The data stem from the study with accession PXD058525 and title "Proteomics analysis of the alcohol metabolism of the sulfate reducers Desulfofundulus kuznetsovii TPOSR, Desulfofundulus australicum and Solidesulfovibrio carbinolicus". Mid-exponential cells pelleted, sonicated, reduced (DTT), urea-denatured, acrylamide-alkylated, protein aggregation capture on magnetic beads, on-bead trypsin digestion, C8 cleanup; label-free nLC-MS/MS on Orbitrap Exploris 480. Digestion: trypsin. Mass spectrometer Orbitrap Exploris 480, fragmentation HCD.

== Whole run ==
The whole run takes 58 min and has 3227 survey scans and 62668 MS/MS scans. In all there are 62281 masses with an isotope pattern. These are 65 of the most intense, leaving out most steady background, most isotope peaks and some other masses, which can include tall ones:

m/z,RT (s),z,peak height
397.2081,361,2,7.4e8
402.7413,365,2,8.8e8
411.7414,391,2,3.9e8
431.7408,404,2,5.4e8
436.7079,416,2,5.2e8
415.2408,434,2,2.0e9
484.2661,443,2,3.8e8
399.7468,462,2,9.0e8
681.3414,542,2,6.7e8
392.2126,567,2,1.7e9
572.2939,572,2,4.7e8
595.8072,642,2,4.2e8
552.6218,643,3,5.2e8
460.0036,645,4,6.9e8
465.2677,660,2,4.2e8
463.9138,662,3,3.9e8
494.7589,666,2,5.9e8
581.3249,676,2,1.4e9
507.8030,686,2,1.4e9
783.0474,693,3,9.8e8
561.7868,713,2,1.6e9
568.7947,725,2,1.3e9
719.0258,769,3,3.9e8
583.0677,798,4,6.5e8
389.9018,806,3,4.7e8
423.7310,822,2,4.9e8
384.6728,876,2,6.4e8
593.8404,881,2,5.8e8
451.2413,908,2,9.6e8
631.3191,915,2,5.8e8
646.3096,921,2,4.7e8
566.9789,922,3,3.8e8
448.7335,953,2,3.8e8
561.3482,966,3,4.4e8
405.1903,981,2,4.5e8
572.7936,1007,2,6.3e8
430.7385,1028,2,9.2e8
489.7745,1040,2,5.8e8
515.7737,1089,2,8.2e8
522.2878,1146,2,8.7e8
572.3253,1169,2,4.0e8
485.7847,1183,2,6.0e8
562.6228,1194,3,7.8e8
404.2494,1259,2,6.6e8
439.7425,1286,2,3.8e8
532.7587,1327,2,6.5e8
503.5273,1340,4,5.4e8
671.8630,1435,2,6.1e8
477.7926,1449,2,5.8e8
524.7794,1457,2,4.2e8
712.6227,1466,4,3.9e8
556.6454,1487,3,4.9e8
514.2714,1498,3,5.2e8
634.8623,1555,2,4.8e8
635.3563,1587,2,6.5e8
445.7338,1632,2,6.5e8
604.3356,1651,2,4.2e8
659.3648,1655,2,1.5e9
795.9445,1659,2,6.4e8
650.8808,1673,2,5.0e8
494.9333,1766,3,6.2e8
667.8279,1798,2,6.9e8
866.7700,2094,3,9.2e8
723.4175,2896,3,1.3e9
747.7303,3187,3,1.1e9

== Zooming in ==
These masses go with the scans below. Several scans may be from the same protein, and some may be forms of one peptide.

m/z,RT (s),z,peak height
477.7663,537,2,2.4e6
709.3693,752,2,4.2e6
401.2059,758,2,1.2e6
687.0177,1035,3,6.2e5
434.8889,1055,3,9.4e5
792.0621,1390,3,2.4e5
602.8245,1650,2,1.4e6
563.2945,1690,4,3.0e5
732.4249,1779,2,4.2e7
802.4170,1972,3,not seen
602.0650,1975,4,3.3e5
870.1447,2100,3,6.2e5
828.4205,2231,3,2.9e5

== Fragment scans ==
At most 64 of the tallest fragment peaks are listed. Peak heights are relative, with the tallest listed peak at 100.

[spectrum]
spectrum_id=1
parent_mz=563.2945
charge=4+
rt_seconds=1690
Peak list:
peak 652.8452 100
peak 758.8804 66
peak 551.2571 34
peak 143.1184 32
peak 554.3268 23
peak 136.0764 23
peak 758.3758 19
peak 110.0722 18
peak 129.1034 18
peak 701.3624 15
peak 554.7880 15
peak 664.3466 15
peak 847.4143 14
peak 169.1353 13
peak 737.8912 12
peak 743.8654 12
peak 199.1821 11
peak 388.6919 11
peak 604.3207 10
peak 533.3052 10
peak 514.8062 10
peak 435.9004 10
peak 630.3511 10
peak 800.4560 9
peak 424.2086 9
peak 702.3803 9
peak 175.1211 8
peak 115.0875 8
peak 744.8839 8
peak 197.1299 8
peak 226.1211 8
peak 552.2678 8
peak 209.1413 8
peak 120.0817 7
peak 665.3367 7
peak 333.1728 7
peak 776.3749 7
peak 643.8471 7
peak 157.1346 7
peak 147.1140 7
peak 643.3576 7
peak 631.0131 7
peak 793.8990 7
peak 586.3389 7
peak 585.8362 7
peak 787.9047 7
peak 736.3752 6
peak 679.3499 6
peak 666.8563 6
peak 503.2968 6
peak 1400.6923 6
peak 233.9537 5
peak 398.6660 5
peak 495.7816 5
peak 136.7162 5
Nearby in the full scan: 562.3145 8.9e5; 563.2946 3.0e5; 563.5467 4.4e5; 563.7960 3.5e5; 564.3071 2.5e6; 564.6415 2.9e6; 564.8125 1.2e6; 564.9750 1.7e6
First choice: HNLADPQAVPVFFEEAGPRR
Estimated confidence: highly likely
Protein: Diphosphate--fructose-6-phosphate 1-phosphotransferase (C3Y92_03630, A0A4P6HGY6, Solidesulfovibrio carbinolicus)
Fragment matches:
175.1211  y1
554.7880  y9++
604.3207  y10++
652.8452  y11++
702.3803  y12++
737.8912  y13++
551.2571  b5
776.3749  b7
388.6919  b7++
847.4143  b8
424.2086  b8++
643.8471  y11-H2O++
226.1211  int. AGP
110.0722  imm. H
120.0817  imm. F

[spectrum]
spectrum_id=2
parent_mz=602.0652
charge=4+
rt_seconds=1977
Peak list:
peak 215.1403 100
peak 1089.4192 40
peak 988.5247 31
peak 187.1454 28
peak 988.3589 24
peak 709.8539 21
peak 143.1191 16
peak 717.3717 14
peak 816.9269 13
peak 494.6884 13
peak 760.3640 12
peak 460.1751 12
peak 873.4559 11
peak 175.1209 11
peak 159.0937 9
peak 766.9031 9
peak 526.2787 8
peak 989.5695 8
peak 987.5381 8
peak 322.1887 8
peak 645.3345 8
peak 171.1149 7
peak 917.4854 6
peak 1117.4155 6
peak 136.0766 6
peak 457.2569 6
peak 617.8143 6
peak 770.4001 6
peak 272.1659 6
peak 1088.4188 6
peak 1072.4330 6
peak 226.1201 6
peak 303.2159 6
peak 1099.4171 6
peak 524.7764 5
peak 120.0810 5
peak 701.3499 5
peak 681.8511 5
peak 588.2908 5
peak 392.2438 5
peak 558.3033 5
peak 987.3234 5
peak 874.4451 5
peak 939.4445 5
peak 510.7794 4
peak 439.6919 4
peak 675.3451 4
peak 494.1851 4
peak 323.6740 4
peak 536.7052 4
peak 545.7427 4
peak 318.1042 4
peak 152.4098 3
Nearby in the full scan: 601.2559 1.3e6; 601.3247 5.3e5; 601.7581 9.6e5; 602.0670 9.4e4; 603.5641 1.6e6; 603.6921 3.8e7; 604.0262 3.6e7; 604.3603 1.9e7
First choice: KRVDIASDYWQAVLDSTGQPR
Estimated confidence: almost certain
Protein: Diphosphate--fructose-6-phosphate 1-phosphotransferase (C3Y92_03630, A0A4P6HGY6, Solidesulfovibrio carbinolicus)
Fragment matches:
175.1209  y1
457.2569  y4
558.3033  y5
645.3345  y6
760.3640  y7
873.4559  y8
524.7764  b9++
617.8143  b10++
681.8511  b11++
717.3717  b12++
766.9031  b13++
136.0766  imm. Y
159.0937  imm. W

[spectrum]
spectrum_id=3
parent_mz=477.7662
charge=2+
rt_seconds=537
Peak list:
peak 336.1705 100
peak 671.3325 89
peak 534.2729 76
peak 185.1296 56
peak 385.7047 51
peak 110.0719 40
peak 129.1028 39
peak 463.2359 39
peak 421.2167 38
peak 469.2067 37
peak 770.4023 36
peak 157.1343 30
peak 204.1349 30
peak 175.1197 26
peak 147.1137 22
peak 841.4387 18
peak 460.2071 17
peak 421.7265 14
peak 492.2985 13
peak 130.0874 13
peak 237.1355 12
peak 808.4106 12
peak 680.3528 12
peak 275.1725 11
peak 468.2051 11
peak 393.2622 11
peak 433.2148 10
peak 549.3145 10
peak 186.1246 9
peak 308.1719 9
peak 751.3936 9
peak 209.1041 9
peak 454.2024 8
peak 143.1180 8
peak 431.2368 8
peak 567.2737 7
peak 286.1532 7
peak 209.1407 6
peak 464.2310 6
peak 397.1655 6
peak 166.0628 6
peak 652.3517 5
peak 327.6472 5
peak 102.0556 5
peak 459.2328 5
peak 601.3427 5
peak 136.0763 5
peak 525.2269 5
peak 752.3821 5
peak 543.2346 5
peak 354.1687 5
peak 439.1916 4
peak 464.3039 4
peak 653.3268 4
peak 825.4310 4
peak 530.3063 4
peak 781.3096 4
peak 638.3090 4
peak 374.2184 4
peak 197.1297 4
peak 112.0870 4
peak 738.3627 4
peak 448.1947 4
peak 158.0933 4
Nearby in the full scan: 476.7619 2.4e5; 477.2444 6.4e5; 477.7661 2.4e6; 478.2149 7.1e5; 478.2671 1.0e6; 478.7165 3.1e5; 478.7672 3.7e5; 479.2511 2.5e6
First choice: LAVHAGMAGK
Estimated confidence: almost certain
Protein: Diphosphate--fructose-6-phosphate 1-phosphotransferase (C3Y92_03630, A0A4P6HGY6, Solidesulfovibrio carbinolicus)
Fragment matches:
147.1137  y1
204.1349  y2
275.1725  y3
463.2359  y5
534.2729  y6
671.3325  y7
336.1705  y7++
770.4023  y8
385.7047  y8++
841.4387  y9
185.1296  b2
492.2985  b5
549.3145  b6
680.3528  b7
751.3936  b8
808.4106  b9
129.1028  y1-H2O
130.0874  y1-NH3
186.1246  y2-H2O
157.1343  a2
464.3039  a5
209.1041  int. HA
209.1407  int. VH-CO
237.1355  int. VH
308.1719  int. AVH
397.1655  int. HAGM
110.0719  imm. H

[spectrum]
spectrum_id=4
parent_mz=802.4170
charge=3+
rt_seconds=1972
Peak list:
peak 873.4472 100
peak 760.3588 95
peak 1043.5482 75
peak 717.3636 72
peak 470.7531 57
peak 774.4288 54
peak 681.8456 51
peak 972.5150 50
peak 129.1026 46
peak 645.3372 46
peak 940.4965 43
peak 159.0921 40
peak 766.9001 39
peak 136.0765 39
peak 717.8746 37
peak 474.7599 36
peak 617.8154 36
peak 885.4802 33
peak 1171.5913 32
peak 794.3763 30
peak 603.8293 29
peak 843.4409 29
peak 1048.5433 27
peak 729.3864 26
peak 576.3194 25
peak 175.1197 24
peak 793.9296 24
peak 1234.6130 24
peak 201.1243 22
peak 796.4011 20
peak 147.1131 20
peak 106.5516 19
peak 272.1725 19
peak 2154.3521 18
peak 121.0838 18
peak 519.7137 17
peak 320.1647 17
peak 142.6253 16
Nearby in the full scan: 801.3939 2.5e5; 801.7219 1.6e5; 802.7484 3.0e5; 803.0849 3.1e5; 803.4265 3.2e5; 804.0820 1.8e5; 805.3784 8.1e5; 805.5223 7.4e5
The same neutral mass as scan 2, at another charge and at about the same time. Recurring here: that scan's b10++, b11++, b12++, b13++, y1, y6, y7 and y8.
First choice: KRVDIASDYWQAVLDSTGQPR
Estimated confidence: almost certain
Protein: Diphosphate--fructose-6-phosphate 1-phosphotransferase (C3Y92_03630, A0A4P6HGY6, Solidesulfovibrio carbinolicus)
Fragment matches:
175.1197  y1
272.1725  y2
645.3372  y6
760.3588  y7
873.4472  y8
972.5150  y9
1043.5482  y10
885.4802  b8
1048.5433  b9
1234.6130  b10
617.8154  b10++
681.8456  b11++
717.3636  b12++
766.9001  b13++
796.4011  prec-H2O+++
136.0765  imm. Y
159.0921  imm. W

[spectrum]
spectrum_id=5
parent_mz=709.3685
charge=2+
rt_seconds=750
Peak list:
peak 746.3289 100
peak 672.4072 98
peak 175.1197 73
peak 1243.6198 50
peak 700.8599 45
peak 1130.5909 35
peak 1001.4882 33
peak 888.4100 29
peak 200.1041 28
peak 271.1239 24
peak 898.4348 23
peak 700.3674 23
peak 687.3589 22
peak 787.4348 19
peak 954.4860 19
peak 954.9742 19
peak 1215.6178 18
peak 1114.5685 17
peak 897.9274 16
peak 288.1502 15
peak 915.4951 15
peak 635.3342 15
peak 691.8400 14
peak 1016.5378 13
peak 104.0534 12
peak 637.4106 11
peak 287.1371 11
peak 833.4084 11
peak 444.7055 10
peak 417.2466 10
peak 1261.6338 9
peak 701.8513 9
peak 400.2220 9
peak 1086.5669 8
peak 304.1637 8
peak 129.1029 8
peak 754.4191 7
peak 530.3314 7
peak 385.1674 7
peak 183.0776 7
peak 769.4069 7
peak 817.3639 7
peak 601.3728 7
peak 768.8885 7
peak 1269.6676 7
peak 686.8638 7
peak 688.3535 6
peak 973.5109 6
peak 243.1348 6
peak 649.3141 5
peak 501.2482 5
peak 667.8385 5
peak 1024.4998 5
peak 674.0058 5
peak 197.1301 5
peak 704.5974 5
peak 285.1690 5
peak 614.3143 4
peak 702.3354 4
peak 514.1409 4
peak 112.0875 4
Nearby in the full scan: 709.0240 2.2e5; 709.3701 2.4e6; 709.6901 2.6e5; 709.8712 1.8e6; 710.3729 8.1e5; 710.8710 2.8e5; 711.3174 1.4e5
First choice: MRNTQDAALIER
Estimated confidence: almost certain
Protein: Diphosphate--fructose-6-phosphate 1-phosphotransferase (C3Y92_03630, A0A4P6HGY6, Solidesulfovibrio carbinolicus)
Fragment matches:
175.1197  y1
304.1637  y2
417.2466  y3
530.3314  y4
601.3728  y5
672.4072  y6
787.4348  y7
915.4951  y8
1016.5378  y9
1130.5909  y10
288.1502  b2
746.3289  b6
817.3639  b7
888.4100  b8
444.7055  b8++
1001.4882  b9
501.2482  b9++
1114.5685  b10
1243.6198  b11
287.1371  y2-NH3
400.2220  y3-NH3
1269.6676  y11-NH3
635.3342  y11-NH3++
271.1239  b2-NH3
385.1674  b3-NH3
1215.6178  a11
700.3674  prec-H2O++
700.8599  prec-NH3++
243.1348  int. IE
104.0534  imm. M
112.0875  imm. R-NH3

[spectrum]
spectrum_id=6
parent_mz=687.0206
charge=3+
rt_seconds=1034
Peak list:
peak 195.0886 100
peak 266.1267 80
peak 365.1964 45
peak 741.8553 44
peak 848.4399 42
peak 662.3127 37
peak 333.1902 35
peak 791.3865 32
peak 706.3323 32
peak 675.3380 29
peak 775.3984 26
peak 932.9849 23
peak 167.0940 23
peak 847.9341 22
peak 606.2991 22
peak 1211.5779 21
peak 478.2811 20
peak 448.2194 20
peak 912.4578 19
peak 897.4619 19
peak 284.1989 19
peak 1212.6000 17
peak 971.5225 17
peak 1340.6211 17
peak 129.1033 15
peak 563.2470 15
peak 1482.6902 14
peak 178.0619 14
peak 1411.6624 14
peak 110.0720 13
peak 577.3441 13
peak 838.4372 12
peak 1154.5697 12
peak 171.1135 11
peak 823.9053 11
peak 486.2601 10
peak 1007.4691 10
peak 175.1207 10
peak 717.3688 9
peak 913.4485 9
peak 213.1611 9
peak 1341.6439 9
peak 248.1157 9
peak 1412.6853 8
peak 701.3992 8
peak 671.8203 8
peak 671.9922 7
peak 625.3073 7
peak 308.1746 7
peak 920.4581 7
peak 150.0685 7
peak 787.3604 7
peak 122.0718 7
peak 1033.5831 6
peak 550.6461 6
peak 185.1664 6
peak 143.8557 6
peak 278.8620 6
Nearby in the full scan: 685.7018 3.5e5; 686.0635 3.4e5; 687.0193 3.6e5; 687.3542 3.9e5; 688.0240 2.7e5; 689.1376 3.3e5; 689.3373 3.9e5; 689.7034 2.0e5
First choice: GHAVIVAAEGGGQHLVDDTGR
Estimated confidence: almost certain
Protein: Diphosphate--fructose-6-phosphate 1-phosphotransferase (C3Y92_03630, A0A4P6HGY6, Solidesulfovibrio carbinolicus)
Fragment matches:
175.1207  y1
333.1902  y3
448.2194  y4
563.2470  y5
662.3127  y6
775.3984  y7
912.4578  y8
1154.5697  y11
1211.5779  y12
606.2991  y12++
1340.6211  y13
1411.6624  y14
706.3323  y14++
1482.6902  y15
741.8553  y15++
791.3865  y16++
847.9341  y17++
897.4619  y18++
932.9849  y19++
195.0886  b2
266.1267  b3
365.1964  b4
478.2811  b5
577.3441  b6
248.1157  b3-H2O
701.3992  b8-H2O
167.0940  a2
171.1135  int. AV
185.1664  int. VI-CO
213.1611  int. VI
284.1989  int. AVI
308.1746  int. HAV
110.0720  imm. H
848.4399  y17++ M+1

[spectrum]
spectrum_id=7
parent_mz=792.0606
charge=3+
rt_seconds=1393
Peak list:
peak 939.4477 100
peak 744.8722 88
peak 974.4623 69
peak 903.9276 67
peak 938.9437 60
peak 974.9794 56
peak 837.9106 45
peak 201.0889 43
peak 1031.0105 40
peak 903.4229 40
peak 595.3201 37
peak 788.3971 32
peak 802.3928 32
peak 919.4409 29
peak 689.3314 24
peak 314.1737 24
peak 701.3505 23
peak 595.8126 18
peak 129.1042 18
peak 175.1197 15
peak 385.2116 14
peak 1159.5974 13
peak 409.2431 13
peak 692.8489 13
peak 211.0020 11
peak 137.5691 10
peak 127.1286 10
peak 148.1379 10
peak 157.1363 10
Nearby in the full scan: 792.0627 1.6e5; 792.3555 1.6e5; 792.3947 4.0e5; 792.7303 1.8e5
First choice: EAILAAMADSPDH[Oxidation]PTAEAVHRR
Estimated confidence: about even
Could also be: EAILAAMADSPDHPTAEAVH[Oxidation]RR [about even]; EAILAAMADSPDHP[Oxidation]TAEAVHRR [less likely]
These differ only in where the modification sits.
Protein: Transcriptional repressor (C3Y92_18220, A0A4P6HQK5, Solidesulfovibrio carbinolicus)
Fragment matches (best match):
175.1197  y1
595.3201  y10++
701.3505  y12++
744.8722  y13++
802.3928  y14++
837.9106  y15++
903.4229  y16++
938.9437  y17++
974.4623  y18++
1031.0105  y19++
201.0889  b2
314.1737  b3
692.8489  y12-NH3++
409.2431  b4-H2O
903.9276  y16++ M+1
939.4477  y17++ M+1

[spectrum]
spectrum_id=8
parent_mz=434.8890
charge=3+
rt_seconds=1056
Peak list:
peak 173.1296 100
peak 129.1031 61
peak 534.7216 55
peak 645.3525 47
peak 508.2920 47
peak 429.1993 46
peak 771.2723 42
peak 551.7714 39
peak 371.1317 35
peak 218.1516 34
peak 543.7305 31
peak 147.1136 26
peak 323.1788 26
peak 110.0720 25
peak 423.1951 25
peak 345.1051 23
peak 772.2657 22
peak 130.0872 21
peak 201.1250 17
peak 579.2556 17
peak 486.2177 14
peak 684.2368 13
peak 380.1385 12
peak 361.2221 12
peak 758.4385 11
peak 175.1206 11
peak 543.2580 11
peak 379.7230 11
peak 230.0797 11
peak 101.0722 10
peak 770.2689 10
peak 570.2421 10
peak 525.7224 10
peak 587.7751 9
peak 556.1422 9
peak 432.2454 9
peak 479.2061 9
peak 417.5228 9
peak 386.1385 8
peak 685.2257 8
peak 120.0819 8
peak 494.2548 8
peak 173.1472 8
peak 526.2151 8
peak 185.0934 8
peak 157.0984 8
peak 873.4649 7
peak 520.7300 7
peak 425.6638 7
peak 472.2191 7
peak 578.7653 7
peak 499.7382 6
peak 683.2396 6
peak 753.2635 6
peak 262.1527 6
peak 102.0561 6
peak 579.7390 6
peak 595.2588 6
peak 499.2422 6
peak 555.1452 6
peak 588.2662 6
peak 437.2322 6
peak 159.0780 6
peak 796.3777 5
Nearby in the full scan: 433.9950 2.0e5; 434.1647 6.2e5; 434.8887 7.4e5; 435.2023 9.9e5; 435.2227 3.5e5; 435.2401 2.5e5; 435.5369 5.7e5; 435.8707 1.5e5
First choice: TVDNDIHFVSR
Estimated confidence: almost certain
Protein: Diphosphate--fructose-6-phosphate 1-phosphotransferase (C3Y92_03630, A0A4P6HGY6, Solidesulfovibrio carbinolicus)
Fragment matches:
175.1206  y1
262.1527  y2
361.2221  y3
508.2920  y4
645.3525  y5
323.1788  y5++
758.4385  y6
379.7230  y6++
873.4649  y7
437.2322  y7++
494.2548  y8++
551.7714  y9++
201.1250  b2
543.2580  y9-NH3++
173.1296  a2
345.1051  int. DND
110.0720  imm. H
120.0819  imm. F

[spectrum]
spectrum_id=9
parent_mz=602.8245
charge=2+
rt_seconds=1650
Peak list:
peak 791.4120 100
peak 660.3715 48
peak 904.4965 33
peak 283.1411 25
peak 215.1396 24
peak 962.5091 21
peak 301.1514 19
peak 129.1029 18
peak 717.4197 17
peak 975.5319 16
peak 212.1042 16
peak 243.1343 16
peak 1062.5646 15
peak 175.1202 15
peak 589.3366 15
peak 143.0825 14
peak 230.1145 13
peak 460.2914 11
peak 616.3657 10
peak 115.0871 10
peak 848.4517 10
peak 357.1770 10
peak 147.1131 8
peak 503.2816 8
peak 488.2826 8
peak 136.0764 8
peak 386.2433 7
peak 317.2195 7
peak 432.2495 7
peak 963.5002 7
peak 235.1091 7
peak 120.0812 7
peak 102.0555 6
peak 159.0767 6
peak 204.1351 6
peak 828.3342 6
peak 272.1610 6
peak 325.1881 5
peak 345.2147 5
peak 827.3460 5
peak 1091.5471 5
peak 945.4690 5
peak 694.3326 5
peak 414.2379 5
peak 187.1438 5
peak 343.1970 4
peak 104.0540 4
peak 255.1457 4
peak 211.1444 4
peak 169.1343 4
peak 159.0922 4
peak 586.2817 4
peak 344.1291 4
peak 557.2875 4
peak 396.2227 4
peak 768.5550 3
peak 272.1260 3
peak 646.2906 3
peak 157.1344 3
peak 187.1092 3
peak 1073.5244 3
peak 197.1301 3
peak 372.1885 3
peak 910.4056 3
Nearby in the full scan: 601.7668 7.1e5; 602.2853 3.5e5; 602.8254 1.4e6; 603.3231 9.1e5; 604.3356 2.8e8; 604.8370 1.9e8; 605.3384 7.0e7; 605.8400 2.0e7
First choice: AASAIMAEITAR
Estimated confidence: almost certain
Protein: Diphosphate--fructose-6-phosphate 1-phosphotransferase (C3Y92_03630, A0A4P6HGY6, Solidesulfovibrio carbinolicus)
Fragment matches:
175.1202  y1
460.2914  y4
589.3366  y5
660.3715  y6
791.4120  y7
904.4965  y8
975.5319  y9
1062.5646  y10
143.0825  b2
230.1145  b3
301.1514  b4
414.2379  b5
212.1042  b3-H2O
283.1411  b4-H2O
396.2227  b5-H2O
115.0871  a2
386.2433  a5
159.0767  int. AS
187.1438  int. IT-CO
197.1301  int. IT-H2O
215.1396  int. IT
272.1610  int. SAI
343.1970  int. ASAI
102.0555  imm. E
104.0540  imm. M
Further peaks fit a co-eluting peptide: LENMTLADLGK (2+), giving y1 147.1131, y2 204.1351, b2 243.1343, y3 317.2195, b3 357.1770, y4 432.2495, y5 503.2816, y6 616.3657, y7 717.4197, y9 962.5091, y10 1091.5471

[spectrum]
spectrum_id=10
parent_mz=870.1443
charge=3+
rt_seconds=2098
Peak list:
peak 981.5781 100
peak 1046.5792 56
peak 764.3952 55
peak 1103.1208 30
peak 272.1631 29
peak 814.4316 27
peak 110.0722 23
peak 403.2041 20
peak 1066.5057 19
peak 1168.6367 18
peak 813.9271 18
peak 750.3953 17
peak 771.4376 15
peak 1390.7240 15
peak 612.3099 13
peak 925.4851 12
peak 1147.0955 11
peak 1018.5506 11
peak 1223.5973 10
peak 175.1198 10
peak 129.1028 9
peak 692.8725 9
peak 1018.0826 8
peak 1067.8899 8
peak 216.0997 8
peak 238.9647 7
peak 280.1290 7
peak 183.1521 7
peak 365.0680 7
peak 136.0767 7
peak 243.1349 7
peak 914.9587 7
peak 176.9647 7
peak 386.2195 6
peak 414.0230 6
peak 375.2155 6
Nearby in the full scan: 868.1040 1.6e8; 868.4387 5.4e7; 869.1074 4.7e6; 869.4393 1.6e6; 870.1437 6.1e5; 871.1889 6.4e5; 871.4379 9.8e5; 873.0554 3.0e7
First choice: TGLMIGSVNDRFVHVPLPLVTGER isolated at M+1
Estimated confidence: highly likely
Protein: Diphosphate--fructose-6-phosphate 1-phosphotransferase (C3Y92_03630, A0A4P6HGY6, Solidesulfovibrio carbinolicus)
Fragment matches:
175.1198  y1
771.4376  y7
386.2195  y7++
981.5781  y9
1046.5792  y19++
1103.1208  y20++
1168.6367  y21++
272.1631  b3
403.2041  b4
1390.7240  b13
764.3952  b14++
813.9271  b15++
110.0722  imm. H
814.4316  b15++ M+1

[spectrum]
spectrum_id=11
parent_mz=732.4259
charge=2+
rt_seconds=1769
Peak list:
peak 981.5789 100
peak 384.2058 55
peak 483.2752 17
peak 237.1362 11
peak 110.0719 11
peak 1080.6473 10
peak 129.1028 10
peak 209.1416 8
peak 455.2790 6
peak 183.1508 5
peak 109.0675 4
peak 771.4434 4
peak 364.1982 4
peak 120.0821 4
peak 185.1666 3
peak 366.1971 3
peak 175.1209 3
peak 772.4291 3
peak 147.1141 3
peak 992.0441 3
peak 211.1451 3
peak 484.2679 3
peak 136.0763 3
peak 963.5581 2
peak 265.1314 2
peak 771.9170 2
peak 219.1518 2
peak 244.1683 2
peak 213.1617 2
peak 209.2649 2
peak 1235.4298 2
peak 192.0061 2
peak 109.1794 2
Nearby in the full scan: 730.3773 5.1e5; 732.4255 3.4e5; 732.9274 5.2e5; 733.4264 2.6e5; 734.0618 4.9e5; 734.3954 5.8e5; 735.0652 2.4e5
First choice: FVHVPLPLVTGER
Estimated confidence: highly likely
Protein: Diphosphate--fructose-6-phosphate 1-phosphotransferase (C3Y92_03630, A0A4P6HGY6, Solidesulfovibrio carbinolicus)
Fragment matches:
175.1209  y1
771.4434  y7
981.5789  y9
1080.6473  y10
384.2058  b3
483.2752  b4
366.1971  b3-H2O
219.1518  a2
455.2790  a4
183.1508  int. PL-CO
185.1666  int. LV-CO
209.1416  int. VH-CO
211.1451  int. PL
213.1617  int. LV
237.1362  int. VH
110.0719  imm. H
120.0821  imm. F

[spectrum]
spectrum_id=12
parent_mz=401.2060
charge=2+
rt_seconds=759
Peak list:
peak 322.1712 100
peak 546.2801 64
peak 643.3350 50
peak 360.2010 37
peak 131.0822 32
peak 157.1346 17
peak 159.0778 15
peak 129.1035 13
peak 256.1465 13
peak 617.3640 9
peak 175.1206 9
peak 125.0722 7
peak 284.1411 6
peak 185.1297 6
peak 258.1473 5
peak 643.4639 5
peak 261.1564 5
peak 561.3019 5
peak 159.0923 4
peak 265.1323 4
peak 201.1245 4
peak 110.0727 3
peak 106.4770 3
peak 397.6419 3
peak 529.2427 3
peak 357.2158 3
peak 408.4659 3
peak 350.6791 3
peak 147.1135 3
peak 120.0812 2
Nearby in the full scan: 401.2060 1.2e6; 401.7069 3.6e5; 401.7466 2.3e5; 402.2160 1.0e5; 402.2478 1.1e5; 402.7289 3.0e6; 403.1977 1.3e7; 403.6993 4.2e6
First choice: SAPWGQR
Estimated confidence: almost certain
Protein: Glyoxalase (C3Y92_18100, A0A4P6HQI9, Solidesulfovibrio carbinolicus)
Fragment matches:
175.1206  y1
360.2010  y3
546.2801  y4
643.3350  y5
322.1712  y5++
159.0778  b2
265.1323  y4-NH3++
131.0822  a2
256.1465  int. PW-CO
284.1411  int. PW
159.0923  imm. W

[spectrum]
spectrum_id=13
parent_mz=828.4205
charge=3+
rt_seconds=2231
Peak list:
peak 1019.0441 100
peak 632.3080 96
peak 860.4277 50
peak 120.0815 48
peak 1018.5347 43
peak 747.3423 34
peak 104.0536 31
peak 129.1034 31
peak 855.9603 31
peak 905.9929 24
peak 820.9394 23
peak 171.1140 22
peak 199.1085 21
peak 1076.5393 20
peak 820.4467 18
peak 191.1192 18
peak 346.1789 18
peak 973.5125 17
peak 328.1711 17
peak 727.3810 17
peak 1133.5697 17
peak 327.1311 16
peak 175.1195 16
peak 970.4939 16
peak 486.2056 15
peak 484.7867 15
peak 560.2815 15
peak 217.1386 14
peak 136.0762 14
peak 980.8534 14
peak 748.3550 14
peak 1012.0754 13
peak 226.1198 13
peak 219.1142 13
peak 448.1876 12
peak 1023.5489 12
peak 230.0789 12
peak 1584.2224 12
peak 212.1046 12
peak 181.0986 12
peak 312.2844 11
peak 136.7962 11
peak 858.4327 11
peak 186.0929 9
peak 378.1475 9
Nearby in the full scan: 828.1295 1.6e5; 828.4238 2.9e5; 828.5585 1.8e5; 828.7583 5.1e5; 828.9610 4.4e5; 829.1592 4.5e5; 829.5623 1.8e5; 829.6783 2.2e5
First choice: FANDPEVAWIDAADPVRAAEAVR
Estimated confidence: highly likely
Protein: Uncharacterized protein (C3Y92_14215, A0A4P6HNT0, Solidesulfovibrio carbinolicus)
Fragment matches:
175.1195  y1
484.7867  y9++
727.3810  y14++
820.4467  y15++
855.9603  y16++
1018.5347  y19++
219.1142  b2
448.1876  b4
191.1192  a2
327.1311  int. NDP
120.0815  imm. F
1019.0441  y19++ M+1

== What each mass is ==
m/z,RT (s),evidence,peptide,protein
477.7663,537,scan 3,LAVHAGMAGK,Diphosphate--fructose-6-phosphate 1-phosphotransferase (A0A4P6HGY6)
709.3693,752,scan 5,MRNTQDAALIER,Diphosphate--fructose-6-phosphate 1-phosphotransferase (A0A4P6HGY6)
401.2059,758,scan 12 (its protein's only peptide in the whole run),SAPWGQR,Glyoxalase (A0A4P6HQI9) (rests on one peptide)
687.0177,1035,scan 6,GHAVIVAAEGGGQHLVDDTGR,Diphosphate--fructose-6-phosphate 1-phosphotransferase (A0A4P6HGY6)
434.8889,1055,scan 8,TVDNDIHFVSR,Diphosphate--fructose-6-phosphate 1-phosphotransferase (A0A4P6HGY6)
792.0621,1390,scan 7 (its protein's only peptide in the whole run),EAILAAMADSPDH[Oxidation]PTAEAVHRR (site uncertain),Transcriptional repressor (A0A4P6HQK5) (rests on one peptide)
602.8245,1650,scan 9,AASAIMAEITAR,Diphosphate--fructose-6-phosphate 1-phosphotransferase (A0A4P6HGY6)
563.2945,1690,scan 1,HNLADPQAVPVFFEEAGPRR,Diphosphate--fructose-6-phosphate 1-phosphotransferase (A0A4P6HGY6)
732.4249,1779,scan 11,FVHVPLPLVTGER,Diphosphate--fructose-6-phosphate 1-phosphotransferase (A0A4P6HGY6)
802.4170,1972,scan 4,KRVDIASDYWQAVLDSTGQPR,Diphosphate--fructose-6-phosphate 1-phosphotransferase (A0A4P6HGY6)
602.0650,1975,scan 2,KRVDIASDYWQAVLDSTGQPR,Diphosphate--fructose-6-phosphate 1-phosphotransferase (A0A4P6HGY6)
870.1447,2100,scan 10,TGLMIGSVNDRFVHVPLPLVTGER isolated at M+1,Diphosphate--fructose-6-phosphate 1-phosphotransferase (A0A4P6HGY6)
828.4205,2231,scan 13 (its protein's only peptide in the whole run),FANDPEVAWIDAADPVRAAEAVR,Uncharacterized protein (A0A4P6HNT0) (rests on one peptide)

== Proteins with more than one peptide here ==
- Scans 1, 2, 3, 4, 5, 6, 8, 9, 10 and 11: 9 peptides of Diphosphate--fructose-6-phosphate 1-phosphotransferase (C3Y92_03630, A0A4P6HGY6, Solidesulfovibrio carbinolicus). These scans cover residues 1-12, 51-70, 185-196, 208-218, 301-321 and 382-436 of its 442 residues.